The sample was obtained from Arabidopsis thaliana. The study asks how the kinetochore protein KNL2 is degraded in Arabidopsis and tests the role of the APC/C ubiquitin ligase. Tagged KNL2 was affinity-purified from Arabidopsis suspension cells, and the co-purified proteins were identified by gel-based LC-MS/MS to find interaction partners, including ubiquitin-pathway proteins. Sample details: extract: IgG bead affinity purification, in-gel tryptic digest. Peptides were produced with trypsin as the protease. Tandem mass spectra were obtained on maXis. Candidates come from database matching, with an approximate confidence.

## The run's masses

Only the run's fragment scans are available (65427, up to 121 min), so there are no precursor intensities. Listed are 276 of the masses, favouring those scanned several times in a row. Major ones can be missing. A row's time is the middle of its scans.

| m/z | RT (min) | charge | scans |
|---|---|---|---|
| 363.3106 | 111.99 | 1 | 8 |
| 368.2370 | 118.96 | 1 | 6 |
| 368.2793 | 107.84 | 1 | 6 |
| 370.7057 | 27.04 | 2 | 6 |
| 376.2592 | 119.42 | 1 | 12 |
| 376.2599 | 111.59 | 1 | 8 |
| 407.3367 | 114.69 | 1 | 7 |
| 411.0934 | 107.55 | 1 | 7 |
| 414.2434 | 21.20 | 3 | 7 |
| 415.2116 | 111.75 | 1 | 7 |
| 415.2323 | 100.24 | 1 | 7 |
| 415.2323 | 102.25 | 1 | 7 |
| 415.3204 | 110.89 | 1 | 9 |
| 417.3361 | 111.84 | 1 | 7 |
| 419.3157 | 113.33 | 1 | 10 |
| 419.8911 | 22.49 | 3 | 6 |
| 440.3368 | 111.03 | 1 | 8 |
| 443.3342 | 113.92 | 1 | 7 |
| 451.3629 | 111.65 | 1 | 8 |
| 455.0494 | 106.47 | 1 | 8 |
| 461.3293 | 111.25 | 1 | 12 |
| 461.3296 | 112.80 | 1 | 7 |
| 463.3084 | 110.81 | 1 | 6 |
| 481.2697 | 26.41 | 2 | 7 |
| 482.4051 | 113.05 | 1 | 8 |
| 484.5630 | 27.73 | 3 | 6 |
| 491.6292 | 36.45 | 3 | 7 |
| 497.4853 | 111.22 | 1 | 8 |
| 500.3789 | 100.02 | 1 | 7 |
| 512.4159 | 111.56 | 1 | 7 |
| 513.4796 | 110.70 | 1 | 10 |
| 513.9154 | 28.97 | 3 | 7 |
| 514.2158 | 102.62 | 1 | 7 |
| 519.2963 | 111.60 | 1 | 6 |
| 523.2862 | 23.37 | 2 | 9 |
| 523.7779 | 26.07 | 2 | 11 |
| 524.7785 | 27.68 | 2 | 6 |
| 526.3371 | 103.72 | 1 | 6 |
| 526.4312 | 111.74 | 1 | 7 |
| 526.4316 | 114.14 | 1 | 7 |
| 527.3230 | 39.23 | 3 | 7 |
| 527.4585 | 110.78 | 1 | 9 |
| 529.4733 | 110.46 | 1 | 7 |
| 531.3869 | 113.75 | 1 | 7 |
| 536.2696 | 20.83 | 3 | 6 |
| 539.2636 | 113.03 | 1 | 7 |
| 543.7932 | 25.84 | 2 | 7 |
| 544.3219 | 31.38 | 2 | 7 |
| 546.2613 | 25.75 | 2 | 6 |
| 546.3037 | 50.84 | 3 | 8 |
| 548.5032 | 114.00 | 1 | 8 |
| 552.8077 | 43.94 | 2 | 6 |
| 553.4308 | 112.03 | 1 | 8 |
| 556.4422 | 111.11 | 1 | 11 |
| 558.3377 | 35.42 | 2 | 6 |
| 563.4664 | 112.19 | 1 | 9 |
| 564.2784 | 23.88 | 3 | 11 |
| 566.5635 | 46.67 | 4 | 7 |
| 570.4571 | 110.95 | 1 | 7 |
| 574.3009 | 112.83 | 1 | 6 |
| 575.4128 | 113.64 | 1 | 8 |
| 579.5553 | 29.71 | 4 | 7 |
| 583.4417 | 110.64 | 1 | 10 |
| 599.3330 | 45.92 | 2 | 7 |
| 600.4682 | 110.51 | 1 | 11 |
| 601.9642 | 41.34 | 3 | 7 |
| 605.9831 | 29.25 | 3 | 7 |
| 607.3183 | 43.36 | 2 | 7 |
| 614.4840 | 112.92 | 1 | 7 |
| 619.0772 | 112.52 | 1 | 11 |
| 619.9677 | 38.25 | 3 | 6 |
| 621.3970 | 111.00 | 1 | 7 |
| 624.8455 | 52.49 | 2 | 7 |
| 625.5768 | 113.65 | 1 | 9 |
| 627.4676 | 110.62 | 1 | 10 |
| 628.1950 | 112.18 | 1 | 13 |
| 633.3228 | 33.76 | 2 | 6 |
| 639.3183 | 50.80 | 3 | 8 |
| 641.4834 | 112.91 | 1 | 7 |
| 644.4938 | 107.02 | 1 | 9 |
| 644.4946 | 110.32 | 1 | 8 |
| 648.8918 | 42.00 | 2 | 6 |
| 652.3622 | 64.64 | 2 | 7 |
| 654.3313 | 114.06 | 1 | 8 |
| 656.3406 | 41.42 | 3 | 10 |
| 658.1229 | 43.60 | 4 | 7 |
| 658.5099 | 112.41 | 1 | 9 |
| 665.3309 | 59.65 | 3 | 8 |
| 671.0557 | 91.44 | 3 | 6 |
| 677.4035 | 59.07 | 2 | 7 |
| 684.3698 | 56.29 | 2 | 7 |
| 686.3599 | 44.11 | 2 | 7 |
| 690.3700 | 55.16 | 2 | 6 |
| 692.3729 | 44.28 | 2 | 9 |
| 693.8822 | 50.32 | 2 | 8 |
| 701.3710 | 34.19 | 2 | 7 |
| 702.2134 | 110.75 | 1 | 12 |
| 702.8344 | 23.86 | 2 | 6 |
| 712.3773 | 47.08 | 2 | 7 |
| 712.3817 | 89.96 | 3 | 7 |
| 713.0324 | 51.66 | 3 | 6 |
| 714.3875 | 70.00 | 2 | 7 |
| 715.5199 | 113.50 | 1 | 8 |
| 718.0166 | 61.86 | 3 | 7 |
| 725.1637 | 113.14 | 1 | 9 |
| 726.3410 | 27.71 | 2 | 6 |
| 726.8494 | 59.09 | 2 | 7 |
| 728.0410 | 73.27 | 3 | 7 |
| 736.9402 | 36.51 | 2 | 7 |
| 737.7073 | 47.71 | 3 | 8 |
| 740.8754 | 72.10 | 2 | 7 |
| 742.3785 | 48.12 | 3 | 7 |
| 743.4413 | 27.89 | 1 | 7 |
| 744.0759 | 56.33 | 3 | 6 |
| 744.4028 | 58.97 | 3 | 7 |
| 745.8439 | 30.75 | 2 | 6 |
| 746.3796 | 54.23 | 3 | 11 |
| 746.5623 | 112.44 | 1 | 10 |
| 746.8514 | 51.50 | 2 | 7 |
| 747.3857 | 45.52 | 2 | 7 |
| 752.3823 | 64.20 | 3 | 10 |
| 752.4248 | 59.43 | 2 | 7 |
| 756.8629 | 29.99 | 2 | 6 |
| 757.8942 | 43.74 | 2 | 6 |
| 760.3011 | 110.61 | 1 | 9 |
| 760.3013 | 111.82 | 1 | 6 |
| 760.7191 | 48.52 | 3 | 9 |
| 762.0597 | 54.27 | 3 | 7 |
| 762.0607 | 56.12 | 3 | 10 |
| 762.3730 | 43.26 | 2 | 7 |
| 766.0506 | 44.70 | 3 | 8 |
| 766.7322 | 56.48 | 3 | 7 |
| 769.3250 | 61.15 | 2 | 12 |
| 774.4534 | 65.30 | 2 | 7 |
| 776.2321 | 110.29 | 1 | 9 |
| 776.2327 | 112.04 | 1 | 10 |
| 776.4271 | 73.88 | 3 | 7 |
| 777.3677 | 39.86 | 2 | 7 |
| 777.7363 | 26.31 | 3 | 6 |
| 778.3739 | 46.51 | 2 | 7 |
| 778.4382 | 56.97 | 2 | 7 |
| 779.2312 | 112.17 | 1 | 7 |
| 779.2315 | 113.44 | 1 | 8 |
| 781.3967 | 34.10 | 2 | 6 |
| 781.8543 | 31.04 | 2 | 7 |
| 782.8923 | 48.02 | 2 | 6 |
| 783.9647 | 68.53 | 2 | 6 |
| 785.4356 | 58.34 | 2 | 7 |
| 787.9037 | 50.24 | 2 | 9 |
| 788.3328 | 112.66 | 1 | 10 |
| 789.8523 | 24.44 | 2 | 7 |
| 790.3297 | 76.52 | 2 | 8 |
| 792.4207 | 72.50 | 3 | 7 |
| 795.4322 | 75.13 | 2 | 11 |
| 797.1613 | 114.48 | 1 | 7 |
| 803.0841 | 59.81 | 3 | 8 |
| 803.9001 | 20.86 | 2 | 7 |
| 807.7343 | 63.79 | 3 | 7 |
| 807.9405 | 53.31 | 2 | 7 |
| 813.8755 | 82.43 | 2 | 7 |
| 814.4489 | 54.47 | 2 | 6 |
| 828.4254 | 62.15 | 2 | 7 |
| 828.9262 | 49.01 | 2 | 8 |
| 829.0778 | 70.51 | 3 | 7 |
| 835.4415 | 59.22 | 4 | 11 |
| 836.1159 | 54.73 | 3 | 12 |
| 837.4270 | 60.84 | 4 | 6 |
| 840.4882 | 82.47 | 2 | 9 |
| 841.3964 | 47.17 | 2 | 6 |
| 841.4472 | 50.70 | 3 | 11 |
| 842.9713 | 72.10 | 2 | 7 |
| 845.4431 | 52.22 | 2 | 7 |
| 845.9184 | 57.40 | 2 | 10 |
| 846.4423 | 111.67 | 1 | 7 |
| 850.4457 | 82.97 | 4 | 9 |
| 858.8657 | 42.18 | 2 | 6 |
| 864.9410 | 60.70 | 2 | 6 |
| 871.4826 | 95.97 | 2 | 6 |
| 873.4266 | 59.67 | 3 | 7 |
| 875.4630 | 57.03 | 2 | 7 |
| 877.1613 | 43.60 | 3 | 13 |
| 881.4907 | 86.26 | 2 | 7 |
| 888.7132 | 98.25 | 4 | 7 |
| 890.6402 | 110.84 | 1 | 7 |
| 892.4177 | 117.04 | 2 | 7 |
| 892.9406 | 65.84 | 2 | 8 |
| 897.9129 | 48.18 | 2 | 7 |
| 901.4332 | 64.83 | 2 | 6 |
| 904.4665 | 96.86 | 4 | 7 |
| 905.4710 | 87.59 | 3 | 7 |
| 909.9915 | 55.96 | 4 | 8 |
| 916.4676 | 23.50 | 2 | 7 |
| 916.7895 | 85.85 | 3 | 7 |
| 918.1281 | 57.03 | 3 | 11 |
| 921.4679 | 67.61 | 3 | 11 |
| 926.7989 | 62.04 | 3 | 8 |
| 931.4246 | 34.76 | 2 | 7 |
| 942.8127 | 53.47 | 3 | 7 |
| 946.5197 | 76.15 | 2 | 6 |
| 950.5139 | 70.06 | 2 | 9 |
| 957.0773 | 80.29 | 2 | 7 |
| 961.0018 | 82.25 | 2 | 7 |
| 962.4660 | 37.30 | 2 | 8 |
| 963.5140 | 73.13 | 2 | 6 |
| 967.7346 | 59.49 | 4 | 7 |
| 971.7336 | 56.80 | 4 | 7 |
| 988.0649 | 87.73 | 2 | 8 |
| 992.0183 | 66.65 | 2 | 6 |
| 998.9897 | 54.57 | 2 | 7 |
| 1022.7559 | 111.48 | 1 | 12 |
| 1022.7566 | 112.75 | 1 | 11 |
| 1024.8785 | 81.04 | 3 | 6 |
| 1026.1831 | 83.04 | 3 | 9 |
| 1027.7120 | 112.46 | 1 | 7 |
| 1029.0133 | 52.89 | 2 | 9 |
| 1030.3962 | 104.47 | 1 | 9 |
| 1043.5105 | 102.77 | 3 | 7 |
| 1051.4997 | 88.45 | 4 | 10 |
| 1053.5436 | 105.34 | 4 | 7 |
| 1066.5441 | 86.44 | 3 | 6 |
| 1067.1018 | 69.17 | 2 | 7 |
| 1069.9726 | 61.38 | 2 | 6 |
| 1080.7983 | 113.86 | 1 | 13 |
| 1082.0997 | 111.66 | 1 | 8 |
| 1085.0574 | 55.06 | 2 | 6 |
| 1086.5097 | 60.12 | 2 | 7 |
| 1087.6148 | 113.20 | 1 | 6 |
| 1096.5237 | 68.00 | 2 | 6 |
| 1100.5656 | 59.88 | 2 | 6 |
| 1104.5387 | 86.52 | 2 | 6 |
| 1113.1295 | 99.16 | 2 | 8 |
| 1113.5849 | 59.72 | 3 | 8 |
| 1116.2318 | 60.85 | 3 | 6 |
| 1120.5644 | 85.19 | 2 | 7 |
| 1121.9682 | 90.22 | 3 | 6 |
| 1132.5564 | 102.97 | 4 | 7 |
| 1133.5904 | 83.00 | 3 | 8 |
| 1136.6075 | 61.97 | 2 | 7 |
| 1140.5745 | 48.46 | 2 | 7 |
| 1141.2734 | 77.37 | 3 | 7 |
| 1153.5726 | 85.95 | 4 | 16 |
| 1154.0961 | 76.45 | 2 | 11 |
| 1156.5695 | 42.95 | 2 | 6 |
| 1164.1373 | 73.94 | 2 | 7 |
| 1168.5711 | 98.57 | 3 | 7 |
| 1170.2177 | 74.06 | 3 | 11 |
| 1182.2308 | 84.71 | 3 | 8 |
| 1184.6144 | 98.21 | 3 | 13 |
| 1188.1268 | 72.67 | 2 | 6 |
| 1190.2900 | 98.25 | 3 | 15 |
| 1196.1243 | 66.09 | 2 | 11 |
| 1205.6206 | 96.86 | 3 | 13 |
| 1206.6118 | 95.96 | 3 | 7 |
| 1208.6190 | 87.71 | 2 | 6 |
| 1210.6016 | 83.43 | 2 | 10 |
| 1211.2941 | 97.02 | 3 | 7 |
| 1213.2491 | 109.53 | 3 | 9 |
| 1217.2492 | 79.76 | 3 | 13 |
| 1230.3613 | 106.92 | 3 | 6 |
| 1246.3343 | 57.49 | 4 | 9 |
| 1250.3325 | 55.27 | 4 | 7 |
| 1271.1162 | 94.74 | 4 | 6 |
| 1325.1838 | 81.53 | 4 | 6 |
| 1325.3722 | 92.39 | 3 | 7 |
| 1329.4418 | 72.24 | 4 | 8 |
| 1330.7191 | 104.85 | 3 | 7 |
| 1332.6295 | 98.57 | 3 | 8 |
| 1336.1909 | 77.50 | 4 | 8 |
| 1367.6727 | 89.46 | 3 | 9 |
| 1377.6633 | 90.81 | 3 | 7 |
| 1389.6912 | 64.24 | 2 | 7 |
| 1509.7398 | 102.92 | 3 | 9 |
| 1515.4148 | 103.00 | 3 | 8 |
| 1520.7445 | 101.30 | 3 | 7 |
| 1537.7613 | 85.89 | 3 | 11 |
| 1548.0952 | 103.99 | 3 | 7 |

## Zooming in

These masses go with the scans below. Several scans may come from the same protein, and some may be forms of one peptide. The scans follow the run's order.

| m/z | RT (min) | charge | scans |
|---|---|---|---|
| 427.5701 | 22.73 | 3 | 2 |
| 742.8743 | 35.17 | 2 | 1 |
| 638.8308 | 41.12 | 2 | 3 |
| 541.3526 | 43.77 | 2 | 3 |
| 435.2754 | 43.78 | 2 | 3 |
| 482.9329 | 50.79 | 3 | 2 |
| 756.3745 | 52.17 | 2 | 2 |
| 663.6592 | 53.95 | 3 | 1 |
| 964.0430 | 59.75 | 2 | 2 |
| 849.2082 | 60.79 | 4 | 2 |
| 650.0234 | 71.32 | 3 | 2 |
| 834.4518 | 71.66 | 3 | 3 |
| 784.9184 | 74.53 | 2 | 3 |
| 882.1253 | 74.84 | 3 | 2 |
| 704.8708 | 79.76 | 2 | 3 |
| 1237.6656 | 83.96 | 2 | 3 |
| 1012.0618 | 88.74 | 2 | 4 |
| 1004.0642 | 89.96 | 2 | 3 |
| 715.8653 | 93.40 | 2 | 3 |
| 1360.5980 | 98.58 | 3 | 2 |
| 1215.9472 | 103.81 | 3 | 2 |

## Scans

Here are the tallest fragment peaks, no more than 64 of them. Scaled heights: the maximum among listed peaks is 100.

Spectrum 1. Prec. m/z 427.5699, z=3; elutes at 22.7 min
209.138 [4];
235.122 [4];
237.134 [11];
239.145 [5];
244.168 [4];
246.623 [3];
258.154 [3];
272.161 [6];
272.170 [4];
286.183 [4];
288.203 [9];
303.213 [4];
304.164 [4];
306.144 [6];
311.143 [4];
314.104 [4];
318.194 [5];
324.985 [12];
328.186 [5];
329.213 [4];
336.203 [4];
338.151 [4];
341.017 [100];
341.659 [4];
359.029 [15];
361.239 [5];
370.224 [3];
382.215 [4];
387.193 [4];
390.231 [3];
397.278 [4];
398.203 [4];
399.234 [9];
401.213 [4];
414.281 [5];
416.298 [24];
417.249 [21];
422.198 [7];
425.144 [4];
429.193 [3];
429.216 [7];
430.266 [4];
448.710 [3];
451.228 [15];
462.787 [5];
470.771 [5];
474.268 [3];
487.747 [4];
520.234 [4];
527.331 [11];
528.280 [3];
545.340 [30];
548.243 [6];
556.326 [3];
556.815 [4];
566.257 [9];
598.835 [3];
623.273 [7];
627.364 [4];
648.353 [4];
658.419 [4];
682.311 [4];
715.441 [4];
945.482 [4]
Candidates, best first:
1) HVVDDGLELRK (prob. 99%)
Peaks accounted for:
- 209.138: a2
- 237.134: b2
- 286.183: y2-NH3
- 303.213: y2
- 318.194: b3-H2O
- 336.203: b3
- 399.234: internal ELR
- 416.298: y3
- 429.193: internal VVDD
- 451.228: b4
- 527.331: y4-H2O
- 545.340: y4
- 548.243: b5-H2O
- 566.257: b5
- 623.273: b6
- 658.419: y5
- 715.441: y6
- 945.482: y8

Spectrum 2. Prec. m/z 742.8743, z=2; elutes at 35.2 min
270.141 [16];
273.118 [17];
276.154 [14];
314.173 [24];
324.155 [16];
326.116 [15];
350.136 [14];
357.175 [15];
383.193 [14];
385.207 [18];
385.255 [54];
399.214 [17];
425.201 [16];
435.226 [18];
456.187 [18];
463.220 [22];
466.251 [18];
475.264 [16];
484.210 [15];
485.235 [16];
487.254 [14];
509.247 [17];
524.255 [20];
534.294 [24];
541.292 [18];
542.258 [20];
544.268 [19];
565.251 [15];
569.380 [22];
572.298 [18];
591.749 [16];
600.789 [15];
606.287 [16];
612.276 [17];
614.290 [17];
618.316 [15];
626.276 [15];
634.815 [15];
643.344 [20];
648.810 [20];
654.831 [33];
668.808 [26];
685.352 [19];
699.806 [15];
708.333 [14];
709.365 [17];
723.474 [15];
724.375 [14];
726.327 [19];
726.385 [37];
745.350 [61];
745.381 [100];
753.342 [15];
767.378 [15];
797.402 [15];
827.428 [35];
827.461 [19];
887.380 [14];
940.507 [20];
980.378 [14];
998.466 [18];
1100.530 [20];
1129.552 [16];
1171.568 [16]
Candidates, best first:
1) AIEAC(cam)ITAIEEHK (prob. 99%)
Peaks accounted for:
- 314.173: b3
- 385.207: b4
- 524.255: y4-H2O
- 542.258: y4
- 709.365: y6-NH3
- 726.385: y6
- 827.428: y7
- 940.507: y8
- 1100.530: y9
- 1171.568: y10

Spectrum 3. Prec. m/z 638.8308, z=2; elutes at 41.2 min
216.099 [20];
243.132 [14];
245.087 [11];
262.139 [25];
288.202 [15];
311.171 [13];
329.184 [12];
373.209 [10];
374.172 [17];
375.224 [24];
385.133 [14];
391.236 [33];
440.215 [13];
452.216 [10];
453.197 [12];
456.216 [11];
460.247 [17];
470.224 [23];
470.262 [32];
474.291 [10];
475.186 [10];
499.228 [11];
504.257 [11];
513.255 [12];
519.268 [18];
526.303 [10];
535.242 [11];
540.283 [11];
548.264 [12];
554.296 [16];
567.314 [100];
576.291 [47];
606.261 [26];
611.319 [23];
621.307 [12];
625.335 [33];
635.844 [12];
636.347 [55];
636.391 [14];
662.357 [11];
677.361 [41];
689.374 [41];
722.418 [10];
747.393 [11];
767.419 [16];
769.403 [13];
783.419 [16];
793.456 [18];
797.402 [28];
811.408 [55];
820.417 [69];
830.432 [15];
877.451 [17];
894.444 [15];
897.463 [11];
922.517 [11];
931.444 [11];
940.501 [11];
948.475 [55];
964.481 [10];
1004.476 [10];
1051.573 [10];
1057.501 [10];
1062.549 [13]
Candidates, best first:
1) TNIQMIGALC(cam)R (prob. 99%)
Peaks accounted for:
- 216.099: b2
- 311.171: b3-H2O
- 329.184: b3
- 440.215: b4-NH3
- 519.268: y4
- 576.291: y5
- 689.374: y6
- 811.408: b8-H2O
- 820.417: y7
- 931.444: y8-NH3
- 948.475: y8
Likely also present: GPDDLPIPPPEK/2 at m/z 637.84, with y3 373.209, b4 385.133, y4 470.262, y5 567.314

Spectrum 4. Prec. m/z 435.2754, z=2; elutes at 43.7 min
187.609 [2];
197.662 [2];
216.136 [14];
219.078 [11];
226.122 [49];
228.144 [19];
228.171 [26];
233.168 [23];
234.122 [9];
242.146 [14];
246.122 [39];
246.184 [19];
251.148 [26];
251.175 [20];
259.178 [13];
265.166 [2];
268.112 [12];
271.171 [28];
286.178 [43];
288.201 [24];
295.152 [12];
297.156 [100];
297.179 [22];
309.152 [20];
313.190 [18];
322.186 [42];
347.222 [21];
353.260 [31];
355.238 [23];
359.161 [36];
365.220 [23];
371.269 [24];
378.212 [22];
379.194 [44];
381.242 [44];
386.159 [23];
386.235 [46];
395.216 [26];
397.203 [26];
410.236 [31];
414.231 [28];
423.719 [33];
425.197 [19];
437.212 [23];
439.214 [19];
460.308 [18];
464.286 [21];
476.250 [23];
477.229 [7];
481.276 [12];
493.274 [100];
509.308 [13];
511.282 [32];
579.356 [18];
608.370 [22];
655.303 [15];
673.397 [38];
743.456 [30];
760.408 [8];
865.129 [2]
Candidates, best first:
1) PQALTLVK (prob. 90%)
Peaks accounted for:
- 226.122: b2
- 228.171: y2-H2O
- 246.184: y2
- 297.156: b3
- 410.236: b4
- 414.231: internal QALT
- 460.308: y4
- 493.274: b5-H2O
- 511.282: b5

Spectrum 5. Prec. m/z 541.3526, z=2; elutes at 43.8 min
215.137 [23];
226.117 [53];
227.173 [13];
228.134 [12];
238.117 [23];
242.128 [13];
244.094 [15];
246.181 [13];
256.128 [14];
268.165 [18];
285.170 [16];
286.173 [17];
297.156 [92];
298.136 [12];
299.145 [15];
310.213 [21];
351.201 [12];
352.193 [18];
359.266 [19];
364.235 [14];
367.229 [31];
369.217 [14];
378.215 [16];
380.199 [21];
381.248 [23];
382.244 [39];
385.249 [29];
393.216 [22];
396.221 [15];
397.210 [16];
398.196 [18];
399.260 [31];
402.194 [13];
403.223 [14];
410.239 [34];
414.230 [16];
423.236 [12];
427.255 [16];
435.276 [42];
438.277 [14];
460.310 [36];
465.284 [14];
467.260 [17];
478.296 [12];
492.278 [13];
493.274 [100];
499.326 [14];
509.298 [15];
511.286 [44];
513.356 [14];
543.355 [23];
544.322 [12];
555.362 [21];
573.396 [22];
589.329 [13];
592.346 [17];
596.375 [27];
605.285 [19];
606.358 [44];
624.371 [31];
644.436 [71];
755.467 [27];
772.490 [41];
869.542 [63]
Compared with scan 4, this peptide measures about 212.15 Da heavier. Shared peaks include that scan's y2 and y4. Shifted by that mass: that scan's b2 to 438.277 (b4 here).
Candidates, best first:
1) VLPQALTLVK (prob. 99%)
Peaks accounted for:
- 246.181: y2
- 268.165: internal ALT-H2O
- 286.173: internal ALT
- 297.156: internal PQA
- 310.213: b3
- 359.266: y3
- 399.260: internal ALTL
- 410.239: internal LPQA
- 435.276: y8(2+)
- 438.277: b4
- 460.310: y4
- 492.278: b5-NH3
- 511.286: internal PQALT
- 573.396: y5
- 624.371: internal PQALTL
- 644.436: y6
- 755.467: y7-NH3
- 772.490: y7
- 869.542: y8

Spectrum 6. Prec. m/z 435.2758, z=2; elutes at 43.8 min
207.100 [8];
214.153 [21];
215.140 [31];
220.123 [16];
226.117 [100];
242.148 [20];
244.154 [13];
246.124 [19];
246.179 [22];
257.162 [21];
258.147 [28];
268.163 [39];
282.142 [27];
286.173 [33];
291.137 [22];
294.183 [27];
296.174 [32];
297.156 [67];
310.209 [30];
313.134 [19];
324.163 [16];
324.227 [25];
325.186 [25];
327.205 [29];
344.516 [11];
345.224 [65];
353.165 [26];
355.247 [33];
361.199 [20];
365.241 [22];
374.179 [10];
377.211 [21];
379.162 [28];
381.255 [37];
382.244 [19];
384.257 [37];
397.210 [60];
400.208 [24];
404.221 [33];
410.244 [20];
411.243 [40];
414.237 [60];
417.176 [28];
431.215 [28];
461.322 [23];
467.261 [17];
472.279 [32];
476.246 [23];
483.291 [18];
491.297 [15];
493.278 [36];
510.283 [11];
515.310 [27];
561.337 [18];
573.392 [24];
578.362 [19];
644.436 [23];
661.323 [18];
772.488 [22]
The same precursor as scan 4 and at about the same time. Shared peaks include scan 4's b2, b3, b4 and y2.
Candidates, best first:
1) PQALTLVK (prob. 95%)
Peaks accounted for:
- 226.117: b2
- 246.179: y2
- 297.156: b3
- 382.244: a4
- 410.244: b4
- 493.278: b5-H2O
- 573.392: y5
- 644.436: y6
- 772.488: y7

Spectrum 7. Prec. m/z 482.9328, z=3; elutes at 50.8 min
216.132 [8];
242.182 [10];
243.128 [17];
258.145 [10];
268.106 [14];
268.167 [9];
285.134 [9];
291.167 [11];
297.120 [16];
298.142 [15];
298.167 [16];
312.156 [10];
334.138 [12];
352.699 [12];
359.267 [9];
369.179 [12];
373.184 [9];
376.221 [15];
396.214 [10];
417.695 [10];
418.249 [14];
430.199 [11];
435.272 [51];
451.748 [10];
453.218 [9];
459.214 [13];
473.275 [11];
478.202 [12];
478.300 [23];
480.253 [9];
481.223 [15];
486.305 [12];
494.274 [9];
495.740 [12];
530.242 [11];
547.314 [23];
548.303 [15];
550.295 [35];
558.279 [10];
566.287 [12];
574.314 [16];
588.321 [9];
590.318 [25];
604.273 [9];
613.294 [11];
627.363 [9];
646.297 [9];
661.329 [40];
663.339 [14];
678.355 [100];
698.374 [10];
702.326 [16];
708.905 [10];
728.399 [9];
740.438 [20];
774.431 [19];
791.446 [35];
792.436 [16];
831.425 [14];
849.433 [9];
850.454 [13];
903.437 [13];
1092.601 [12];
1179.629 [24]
Candidates, best first:
1) PAVSEELKDAFLK (prob. 35%)
Peaks accounted for:
- 268.167: b3
- 352.699: y6-NH3(2+)
- 473.275: y8-H2O(2+)
- 478.300: y4
- 590.318: y10(2+)
- 613.294: b6
- 1092.601: y9
- 1179.629: y10

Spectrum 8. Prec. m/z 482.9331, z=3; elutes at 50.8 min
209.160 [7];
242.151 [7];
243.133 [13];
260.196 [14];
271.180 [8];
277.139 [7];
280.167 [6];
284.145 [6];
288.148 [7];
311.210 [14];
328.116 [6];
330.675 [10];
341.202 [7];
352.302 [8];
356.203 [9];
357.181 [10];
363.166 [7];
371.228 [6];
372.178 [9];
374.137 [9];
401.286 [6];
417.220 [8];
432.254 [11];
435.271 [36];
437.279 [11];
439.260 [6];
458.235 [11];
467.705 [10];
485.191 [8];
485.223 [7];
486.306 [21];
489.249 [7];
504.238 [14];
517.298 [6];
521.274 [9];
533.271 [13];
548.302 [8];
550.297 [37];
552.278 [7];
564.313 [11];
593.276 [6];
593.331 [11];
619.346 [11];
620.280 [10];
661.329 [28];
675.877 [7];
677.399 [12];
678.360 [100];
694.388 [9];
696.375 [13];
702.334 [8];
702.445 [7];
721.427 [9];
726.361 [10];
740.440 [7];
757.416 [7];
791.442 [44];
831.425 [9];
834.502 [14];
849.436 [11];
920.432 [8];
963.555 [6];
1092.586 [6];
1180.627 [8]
Candidates, best first:
1) PAVSEELKDAFLK (prob. 80%)
Peaks accounted for:
- 260.196: y2
- 593.331: y5
- 721.427: y6
- 726.361: b7
- 834.502: y7
- 963.555: y8
- 1092.586: y9

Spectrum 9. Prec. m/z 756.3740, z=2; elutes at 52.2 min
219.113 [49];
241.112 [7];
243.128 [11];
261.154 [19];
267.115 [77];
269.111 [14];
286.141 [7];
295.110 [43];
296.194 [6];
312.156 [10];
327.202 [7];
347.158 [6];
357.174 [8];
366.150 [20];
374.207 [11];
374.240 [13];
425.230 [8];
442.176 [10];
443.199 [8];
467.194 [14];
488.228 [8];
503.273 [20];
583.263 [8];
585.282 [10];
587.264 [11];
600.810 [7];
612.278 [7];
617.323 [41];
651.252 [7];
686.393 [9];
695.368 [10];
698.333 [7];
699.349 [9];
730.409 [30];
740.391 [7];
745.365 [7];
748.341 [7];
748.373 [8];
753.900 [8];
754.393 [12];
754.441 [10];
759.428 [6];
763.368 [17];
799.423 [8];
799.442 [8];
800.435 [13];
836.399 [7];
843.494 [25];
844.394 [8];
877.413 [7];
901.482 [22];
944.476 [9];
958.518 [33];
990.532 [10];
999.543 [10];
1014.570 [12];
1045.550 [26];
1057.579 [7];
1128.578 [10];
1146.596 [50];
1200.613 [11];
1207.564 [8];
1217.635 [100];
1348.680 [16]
Candidates, best first:
1) YMATSDLLNELNK (prob. 99%)
Peaks accounted for:
- 261.154: y2
- 267.115: a2
- 295.110: b2
- 357.174: internal LNE
- 366.150: b3
- 374.240: y3
- 467.194: b4
- 503.273: y4
- 600.810: y11-NH3(2+)
- 617.323: y5
- 651.252: b6-H2O
- 730.409: y6
- 843.494: y7
- 877.413: b8-H2O
- 958.518: y8
- 1045.550: y9
- 1128.578: y10-H2O
- 1146.596: y10
- 1200.613: y11-NH3
- 1217.635: y11
- 1348.680: y12

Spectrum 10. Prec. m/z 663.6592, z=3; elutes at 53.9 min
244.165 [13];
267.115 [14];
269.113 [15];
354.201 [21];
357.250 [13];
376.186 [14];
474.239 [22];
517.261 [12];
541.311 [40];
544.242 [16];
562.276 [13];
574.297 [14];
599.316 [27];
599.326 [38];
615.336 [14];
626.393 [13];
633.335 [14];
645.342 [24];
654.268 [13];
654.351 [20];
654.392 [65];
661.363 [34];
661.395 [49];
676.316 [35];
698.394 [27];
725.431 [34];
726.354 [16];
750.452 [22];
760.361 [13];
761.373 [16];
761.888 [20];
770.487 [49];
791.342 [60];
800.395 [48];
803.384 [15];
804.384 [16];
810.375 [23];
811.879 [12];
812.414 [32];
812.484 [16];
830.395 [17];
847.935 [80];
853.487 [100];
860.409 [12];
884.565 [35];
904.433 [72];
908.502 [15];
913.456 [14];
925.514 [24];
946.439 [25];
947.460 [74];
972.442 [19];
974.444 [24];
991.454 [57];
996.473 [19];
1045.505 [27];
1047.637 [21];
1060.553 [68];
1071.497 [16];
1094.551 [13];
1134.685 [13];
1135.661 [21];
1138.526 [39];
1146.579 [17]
Candidates, best first:
1) YMATSDLLNELNKDSFK (prob. 90%)
Peaks accounted for:
- 267.115: a2
- 761.888: y13(2+)
- 812.414: y14(2+)
- 847.935: y15(2+)
- 913.456: y16(2+)
- 991.454: b9-H2O
- 1094.551: y9
- 1138.526: b10
Likely also present: RGDIVLAQFSLDNSWNR/3 at m/z 664.34, with b5 541.311, y4 562.276, b6 654.392, y5 676.316, b7 725.431, y6 791.342, b8 853.487, y7 904.433

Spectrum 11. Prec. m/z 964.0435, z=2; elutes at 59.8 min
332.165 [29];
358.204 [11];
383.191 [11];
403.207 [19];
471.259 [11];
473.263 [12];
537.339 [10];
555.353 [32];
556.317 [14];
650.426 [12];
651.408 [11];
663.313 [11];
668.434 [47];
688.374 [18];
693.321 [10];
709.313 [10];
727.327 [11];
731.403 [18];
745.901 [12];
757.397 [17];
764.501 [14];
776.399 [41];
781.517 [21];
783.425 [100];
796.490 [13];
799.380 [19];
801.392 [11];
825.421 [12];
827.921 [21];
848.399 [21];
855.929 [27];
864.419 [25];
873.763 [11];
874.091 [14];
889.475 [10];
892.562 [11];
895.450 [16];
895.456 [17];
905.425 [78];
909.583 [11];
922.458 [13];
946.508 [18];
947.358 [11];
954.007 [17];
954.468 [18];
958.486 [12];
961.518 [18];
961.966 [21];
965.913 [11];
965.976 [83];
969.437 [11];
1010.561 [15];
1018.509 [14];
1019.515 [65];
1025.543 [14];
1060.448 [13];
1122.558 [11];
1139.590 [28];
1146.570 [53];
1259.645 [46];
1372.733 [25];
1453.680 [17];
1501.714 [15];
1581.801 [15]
Candidates, best first:
1) LLNTLLLQLGC(cam)NQATVR (prob. 90%)
Peaks accounted for:
- 358.204: y3-NH3
- 537.339: b5-H2O
- 555.353: b5
- 556.317: y5-H2O
- 650.426: b6-H2O
- 651.408: b6-NH3
- 668.434: b6
- 688.374: y6
- 781.517: b7
- 848.399: y7
- 905.425: y8
- 909.583: b8
- 1018.509: y9
- 1146.570: y10
- 1259.645: y11
- 1372.733: y12

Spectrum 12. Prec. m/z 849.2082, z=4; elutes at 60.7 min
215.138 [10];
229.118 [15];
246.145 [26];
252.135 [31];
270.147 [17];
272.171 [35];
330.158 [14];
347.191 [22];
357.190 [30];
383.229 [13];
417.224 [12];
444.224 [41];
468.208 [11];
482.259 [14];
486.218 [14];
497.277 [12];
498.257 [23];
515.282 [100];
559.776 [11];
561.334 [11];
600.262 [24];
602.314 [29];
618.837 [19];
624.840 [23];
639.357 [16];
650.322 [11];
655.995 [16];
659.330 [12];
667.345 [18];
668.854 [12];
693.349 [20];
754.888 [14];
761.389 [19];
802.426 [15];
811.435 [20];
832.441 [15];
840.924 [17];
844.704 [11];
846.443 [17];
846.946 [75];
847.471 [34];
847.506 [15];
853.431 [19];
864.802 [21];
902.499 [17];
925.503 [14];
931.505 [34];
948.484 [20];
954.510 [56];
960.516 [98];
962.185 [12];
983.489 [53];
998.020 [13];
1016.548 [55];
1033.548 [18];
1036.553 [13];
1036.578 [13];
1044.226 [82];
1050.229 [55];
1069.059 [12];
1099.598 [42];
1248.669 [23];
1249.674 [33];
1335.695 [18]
Candidates, best first: no peptide assigned

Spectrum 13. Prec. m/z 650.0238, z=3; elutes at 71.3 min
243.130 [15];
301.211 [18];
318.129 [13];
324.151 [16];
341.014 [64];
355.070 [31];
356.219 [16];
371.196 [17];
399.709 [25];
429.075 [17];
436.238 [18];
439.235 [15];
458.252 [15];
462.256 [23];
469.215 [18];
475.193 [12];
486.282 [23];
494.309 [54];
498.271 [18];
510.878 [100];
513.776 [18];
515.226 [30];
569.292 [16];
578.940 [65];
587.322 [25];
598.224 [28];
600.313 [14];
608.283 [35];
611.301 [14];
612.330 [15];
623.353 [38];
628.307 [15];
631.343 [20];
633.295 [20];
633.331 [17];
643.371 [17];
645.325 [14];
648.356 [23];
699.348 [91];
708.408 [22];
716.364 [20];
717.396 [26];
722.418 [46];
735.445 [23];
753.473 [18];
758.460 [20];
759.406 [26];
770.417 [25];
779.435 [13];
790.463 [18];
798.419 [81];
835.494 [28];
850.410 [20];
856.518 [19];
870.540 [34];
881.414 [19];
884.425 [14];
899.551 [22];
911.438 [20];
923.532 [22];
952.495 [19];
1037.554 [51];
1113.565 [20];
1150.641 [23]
Candidates, best first:
1) C(cam)PSAVLAVLDSLVEPLHK (prob. 98%)
Peaks accounted for:
- 494.309: y4
- 515.226: b5
- 600.313: a6
- 623.353: y5
- 628.307: b6
- 699.348: b7
- 708.408: y13-H2O(2+)
- 722.418: y6
- 770.417: a8
- 798.419: b8
- 835.494: y7
- 1037.554: y9
- 1113.565: b11
- 1150.641: y10

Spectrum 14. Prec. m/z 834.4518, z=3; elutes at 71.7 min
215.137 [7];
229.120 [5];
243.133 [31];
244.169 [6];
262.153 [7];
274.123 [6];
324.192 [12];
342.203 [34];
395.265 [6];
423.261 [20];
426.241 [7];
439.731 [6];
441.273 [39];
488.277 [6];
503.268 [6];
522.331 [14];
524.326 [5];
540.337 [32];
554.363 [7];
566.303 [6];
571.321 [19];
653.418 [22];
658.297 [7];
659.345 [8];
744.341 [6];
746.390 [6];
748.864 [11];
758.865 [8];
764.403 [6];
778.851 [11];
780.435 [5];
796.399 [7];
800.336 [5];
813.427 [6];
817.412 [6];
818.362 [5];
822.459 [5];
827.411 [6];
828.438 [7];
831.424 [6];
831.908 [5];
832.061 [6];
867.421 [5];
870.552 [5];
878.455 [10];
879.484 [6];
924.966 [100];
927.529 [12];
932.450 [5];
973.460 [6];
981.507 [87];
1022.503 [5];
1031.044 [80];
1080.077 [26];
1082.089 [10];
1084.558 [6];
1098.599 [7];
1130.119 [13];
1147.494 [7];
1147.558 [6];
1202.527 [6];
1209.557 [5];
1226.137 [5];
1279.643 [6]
Candidates, best first:
1) ELVVVLPDC(cam)LADHIGSLVPGIER (prob. 90%)
Peaks accounted for:
- 215.137: a2
- 229.120: y4-NH3(2+)
- 243.133: b2
- 274.123: internal C(cam)L
- 324.192: b3-H2O
- 342.203: b3
- 423.261: b4-H2O
- 441.273: b4
- 522.331: b5-H2O
- 540.337: b5
- 571.321: y5
- 653.418: b6
- 828.438: precursor-H2O(3+)
- 867.421: y16-H2O(2+)
- 924.966: y17(2+)
- 927.529: y9
- 981.507: y18(2+)
- 1031.044: y19(2+)
- 1130.119: y21(2+)

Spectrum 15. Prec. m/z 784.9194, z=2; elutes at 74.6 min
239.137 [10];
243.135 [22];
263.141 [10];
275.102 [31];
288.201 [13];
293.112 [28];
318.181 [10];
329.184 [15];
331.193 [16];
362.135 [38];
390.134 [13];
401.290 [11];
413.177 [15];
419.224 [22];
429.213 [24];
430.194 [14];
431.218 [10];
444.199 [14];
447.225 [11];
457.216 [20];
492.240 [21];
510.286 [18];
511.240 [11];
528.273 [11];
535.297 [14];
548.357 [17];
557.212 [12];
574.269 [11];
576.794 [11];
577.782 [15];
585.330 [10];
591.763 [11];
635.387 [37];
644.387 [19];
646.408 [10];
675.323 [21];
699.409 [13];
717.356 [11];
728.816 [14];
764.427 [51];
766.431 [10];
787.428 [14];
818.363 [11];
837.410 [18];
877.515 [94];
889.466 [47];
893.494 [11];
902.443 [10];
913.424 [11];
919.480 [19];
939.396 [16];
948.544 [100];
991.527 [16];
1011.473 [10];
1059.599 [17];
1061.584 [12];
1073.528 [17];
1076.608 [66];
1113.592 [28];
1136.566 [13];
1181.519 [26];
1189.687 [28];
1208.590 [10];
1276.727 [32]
Candidates, best first:
1) EYSLQALESFLLR (prob. 99%)
Peaks accounted for:
- 243.135: internal LE
- 275.102: b2-H2O
- 288.201: y2
- 293.112: b2
- 329.184: internal SLQ
- 362.135: b3-H2O
- 401.290: y3
- 548.357: y4
- 635.387: y5
- 764.427: y6
- 877.515: y7
- 948.544: y8
- 1059.599: y9-NH3
- 1076.608: y9
- 1189.687: y10
- 1276.727: y11

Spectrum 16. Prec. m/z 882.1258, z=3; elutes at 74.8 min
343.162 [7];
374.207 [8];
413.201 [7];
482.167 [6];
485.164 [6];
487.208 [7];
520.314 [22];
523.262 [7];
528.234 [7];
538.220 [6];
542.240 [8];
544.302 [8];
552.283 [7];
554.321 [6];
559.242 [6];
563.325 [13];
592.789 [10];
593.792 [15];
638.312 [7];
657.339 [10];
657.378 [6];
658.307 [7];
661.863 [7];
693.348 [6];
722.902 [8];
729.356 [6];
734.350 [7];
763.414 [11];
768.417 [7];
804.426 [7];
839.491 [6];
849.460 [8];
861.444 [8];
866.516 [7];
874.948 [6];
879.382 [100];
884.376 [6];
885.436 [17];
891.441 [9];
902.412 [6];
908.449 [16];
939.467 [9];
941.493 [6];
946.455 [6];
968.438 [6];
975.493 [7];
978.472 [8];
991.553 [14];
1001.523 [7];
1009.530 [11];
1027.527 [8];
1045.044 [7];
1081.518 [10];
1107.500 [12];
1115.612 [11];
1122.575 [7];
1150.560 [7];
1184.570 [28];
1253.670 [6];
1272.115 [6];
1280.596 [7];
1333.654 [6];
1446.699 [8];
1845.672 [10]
Candidates, best first:
1) HVAETVGVDLEELYVNIGWPLYK (prob. 60%)
Peaks accounted for:
- 520.314: y4
- 763.414: y6
- 908.449: b9
- 941.493: b17(2+)
- 1045.044: y18-H2O(2+)
- 1122.575: a11
- 1150.560: b11

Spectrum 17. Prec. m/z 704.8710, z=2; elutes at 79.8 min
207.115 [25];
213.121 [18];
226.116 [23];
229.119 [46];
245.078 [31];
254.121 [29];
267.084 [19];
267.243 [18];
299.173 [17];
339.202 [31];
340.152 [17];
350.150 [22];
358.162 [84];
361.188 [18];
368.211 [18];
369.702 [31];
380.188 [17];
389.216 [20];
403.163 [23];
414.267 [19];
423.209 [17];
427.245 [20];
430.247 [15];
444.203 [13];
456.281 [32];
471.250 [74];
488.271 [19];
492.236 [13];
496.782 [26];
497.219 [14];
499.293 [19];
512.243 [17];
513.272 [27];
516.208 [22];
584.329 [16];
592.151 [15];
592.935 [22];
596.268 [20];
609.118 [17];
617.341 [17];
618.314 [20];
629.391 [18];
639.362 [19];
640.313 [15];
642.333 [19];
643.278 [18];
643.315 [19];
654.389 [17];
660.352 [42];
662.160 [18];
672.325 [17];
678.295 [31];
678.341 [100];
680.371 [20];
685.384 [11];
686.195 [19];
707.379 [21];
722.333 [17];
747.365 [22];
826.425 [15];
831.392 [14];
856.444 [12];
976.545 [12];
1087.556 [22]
Candidates, best first:
1) LDEIIFPQISSF (prob. 99%)
Peaks accounted for:
- 229.119: b2
- 339.202: internal PQI
- 340.152: y3
- 358.162: b3
- 471.250: b4
- 513.272: internal PQISS
- 584.329: b5
- 678.341: y6

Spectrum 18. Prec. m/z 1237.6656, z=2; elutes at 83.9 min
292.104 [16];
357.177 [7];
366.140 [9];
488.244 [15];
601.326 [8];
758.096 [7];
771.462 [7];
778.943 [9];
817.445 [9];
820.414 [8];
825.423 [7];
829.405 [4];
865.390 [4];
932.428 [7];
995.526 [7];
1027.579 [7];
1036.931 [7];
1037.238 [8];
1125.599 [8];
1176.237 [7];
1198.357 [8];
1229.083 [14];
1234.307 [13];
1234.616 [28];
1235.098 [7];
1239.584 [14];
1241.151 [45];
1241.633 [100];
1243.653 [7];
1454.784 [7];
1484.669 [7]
Candidates, best first:
1) LLSVEFQPSIEELIQFLPESR (prob. 60%)
Peaks accounted for:
- 488.244: y4
- 601.326: y5
- 817.445: b7
- 1243.653: b11

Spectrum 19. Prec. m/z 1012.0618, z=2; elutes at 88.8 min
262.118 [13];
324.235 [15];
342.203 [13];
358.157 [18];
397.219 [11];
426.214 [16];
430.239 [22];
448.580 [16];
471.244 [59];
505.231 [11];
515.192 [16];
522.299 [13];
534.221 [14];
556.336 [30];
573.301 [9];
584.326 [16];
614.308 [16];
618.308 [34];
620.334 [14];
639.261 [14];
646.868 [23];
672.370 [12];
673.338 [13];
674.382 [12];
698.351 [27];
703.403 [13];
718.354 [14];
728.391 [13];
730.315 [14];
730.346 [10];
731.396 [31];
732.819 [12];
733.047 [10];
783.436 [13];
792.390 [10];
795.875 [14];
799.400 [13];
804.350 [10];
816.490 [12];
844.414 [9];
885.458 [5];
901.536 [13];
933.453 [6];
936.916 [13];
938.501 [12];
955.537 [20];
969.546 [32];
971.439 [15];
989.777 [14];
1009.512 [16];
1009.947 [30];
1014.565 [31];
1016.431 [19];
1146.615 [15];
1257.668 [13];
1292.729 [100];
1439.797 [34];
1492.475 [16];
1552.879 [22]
Against scan 17, this peptide measures about 614.38 Da heavier. Shared peaks include scan 17's b3, b4 and b5. Moved by the same mass: scan 17's y6 to 1292.729 (y11 here).
Candidates, best first:
1) LDEIIFPQISSFLM(ox)LIK (prob. 90%)
Peaks accounted for:
- 358.157: b3
- 471.244: b4
- 556.336: a5
- 584.326: b5
- 646.868: y11(2+)
- 703.403: a6
- 731.396: b6
- 938.501: b8-H2O
- 1292.729: y11
- 1439.797: y12
- 1552.879: y13

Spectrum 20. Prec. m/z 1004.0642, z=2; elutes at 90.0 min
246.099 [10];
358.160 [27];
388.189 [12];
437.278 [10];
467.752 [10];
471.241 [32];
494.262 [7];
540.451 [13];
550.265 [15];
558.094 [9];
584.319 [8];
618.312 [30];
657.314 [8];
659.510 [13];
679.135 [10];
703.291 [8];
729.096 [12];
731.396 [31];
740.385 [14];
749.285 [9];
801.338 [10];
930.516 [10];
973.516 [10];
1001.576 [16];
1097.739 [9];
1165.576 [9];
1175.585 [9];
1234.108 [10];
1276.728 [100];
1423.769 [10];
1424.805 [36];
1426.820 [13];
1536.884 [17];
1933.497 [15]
Against scan 19, the neutral mass is about 16.00 Da lighter. The peaks in common include scan 19's b3, b4, b5 and b6. Shifted by that mass: that scan's y11 to 1276.728, y13 to 1536.884.
Candidates, best first:
1) LDEIIFPQISSFLMLIK (prob. 90%)
Peaks accounted for:
- 358.160: b3
- 471.241: b4
- 584.319: b5
- 731.396: b6
- 1276.728: y11
- 1536.884: y13

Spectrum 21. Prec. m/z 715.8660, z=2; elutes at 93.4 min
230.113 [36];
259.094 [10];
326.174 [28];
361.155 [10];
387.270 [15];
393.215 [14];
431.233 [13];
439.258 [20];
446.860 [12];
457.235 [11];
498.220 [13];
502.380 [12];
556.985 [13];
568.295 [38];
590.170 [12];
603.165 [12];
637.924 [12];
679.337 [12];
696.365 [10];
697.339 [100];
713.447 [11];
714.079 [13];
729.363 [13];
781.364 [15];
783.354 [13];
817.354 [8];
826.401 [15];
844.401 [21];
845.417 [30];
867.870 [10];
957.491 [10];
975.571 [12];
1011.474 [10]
Candidates, best first: unknown

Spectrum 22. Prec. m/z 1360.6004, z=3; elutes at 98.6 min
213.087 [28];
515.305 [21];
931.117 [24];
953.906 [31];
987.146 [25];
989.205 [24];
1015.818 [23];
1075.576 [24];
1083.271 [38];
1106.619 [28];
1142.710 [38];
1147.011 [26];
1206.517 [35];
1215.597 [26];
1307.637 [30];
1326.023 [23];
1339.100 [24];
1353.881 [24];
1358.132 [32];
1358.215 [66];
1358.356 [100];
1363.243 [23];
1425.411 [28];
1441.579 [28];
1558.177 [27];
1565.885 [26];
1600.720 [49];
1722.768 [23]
Candidates, best first: no reliable match

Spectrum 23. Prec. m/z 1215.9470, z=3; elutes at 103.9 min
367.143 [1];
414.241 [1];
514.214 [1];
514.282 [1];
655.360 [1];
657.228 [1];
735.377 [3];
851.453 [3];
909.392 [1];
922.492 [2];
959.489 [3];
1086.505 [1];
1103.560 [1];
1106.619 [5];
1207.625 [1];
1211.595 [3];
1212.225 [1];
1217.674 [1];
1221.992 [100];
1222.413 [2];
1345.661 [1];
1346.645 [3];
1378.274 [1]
Candidates, best first: unknown

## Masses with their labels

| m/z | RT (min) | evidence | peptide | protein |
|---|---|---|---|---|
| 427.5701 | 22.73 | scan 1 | HVVDDGLELRK | CAND1 |
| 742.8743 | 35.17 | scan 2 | AIEAC(cam)ITAIEEHK | EIF2A |
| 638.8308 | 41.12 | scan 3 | TNIQMIGALC(cam)R | CAND1 |
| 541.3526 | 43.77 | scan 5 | VLPQALTLVK | CAND1 |
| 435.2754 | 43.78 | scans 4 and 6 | PQALTLVK | CAND1 |
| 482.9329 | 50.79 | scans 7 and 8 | PAVSEELKDAFLK (uncertain) | EIF2A, if the peptide is right |
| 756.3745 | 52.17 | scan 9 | YMATSDLLNELNK | CAND1 |
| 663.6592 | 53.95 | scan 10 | YMATSDLLNELNKDSFK | CAND1 |
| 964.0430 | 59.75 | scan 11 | LLNTLLLQLGC(cam)NQATVR | CAND1 |
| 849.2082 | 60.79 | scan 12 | unassigned | - |
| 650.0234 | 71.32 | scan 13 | C(cam)PSAVLAVLDSLVEPLHK | CAND1 |
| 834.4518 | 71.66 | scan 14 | ELVVVLPDC(cam)LADHIGSLVPGIER | CAND1 |
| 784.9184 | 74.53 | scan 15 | EYSLQALESFLLR | CAND1 |
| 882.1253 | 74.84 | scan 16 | HVAETVGVDLEELYVNIGWPLYK (uncertain) | EIF2A, if the peptide is right |
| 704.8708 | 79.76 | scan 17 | LDEIIFPQISSF | CAND1 |
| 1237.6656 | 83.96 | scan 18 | LLSVEFQPSIEELIQFLPESR (uncertain) | RH6, if the peptide is right |
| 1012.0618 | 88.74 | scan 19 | LDEIIFPQISSFLM(ox)LIK | CAND1 |
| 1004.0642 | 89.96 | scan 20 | LDEIIFPQISSFLMLIK | CAND1 |
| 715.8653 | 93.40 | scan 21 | unassigned | - |
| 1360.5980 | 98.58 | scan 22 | unassigned | - |
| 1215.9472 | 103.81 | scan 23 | unassigned | - |

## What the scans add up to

- Scans 1, 3, 4, 5, 6, 9, 10, 11, 13, 14, 15, 17, 19 and 20: 12 peptides of Cullin-associated NEDD8-dissociated protein 1 (CAND1, Q8L5Y6). These scans cover residues 24-40, 172-188, 230-240, 273-285, 453-475, 730-739, 1000-1016, 1073-1083 and 1135-1152 of its 1219 residues.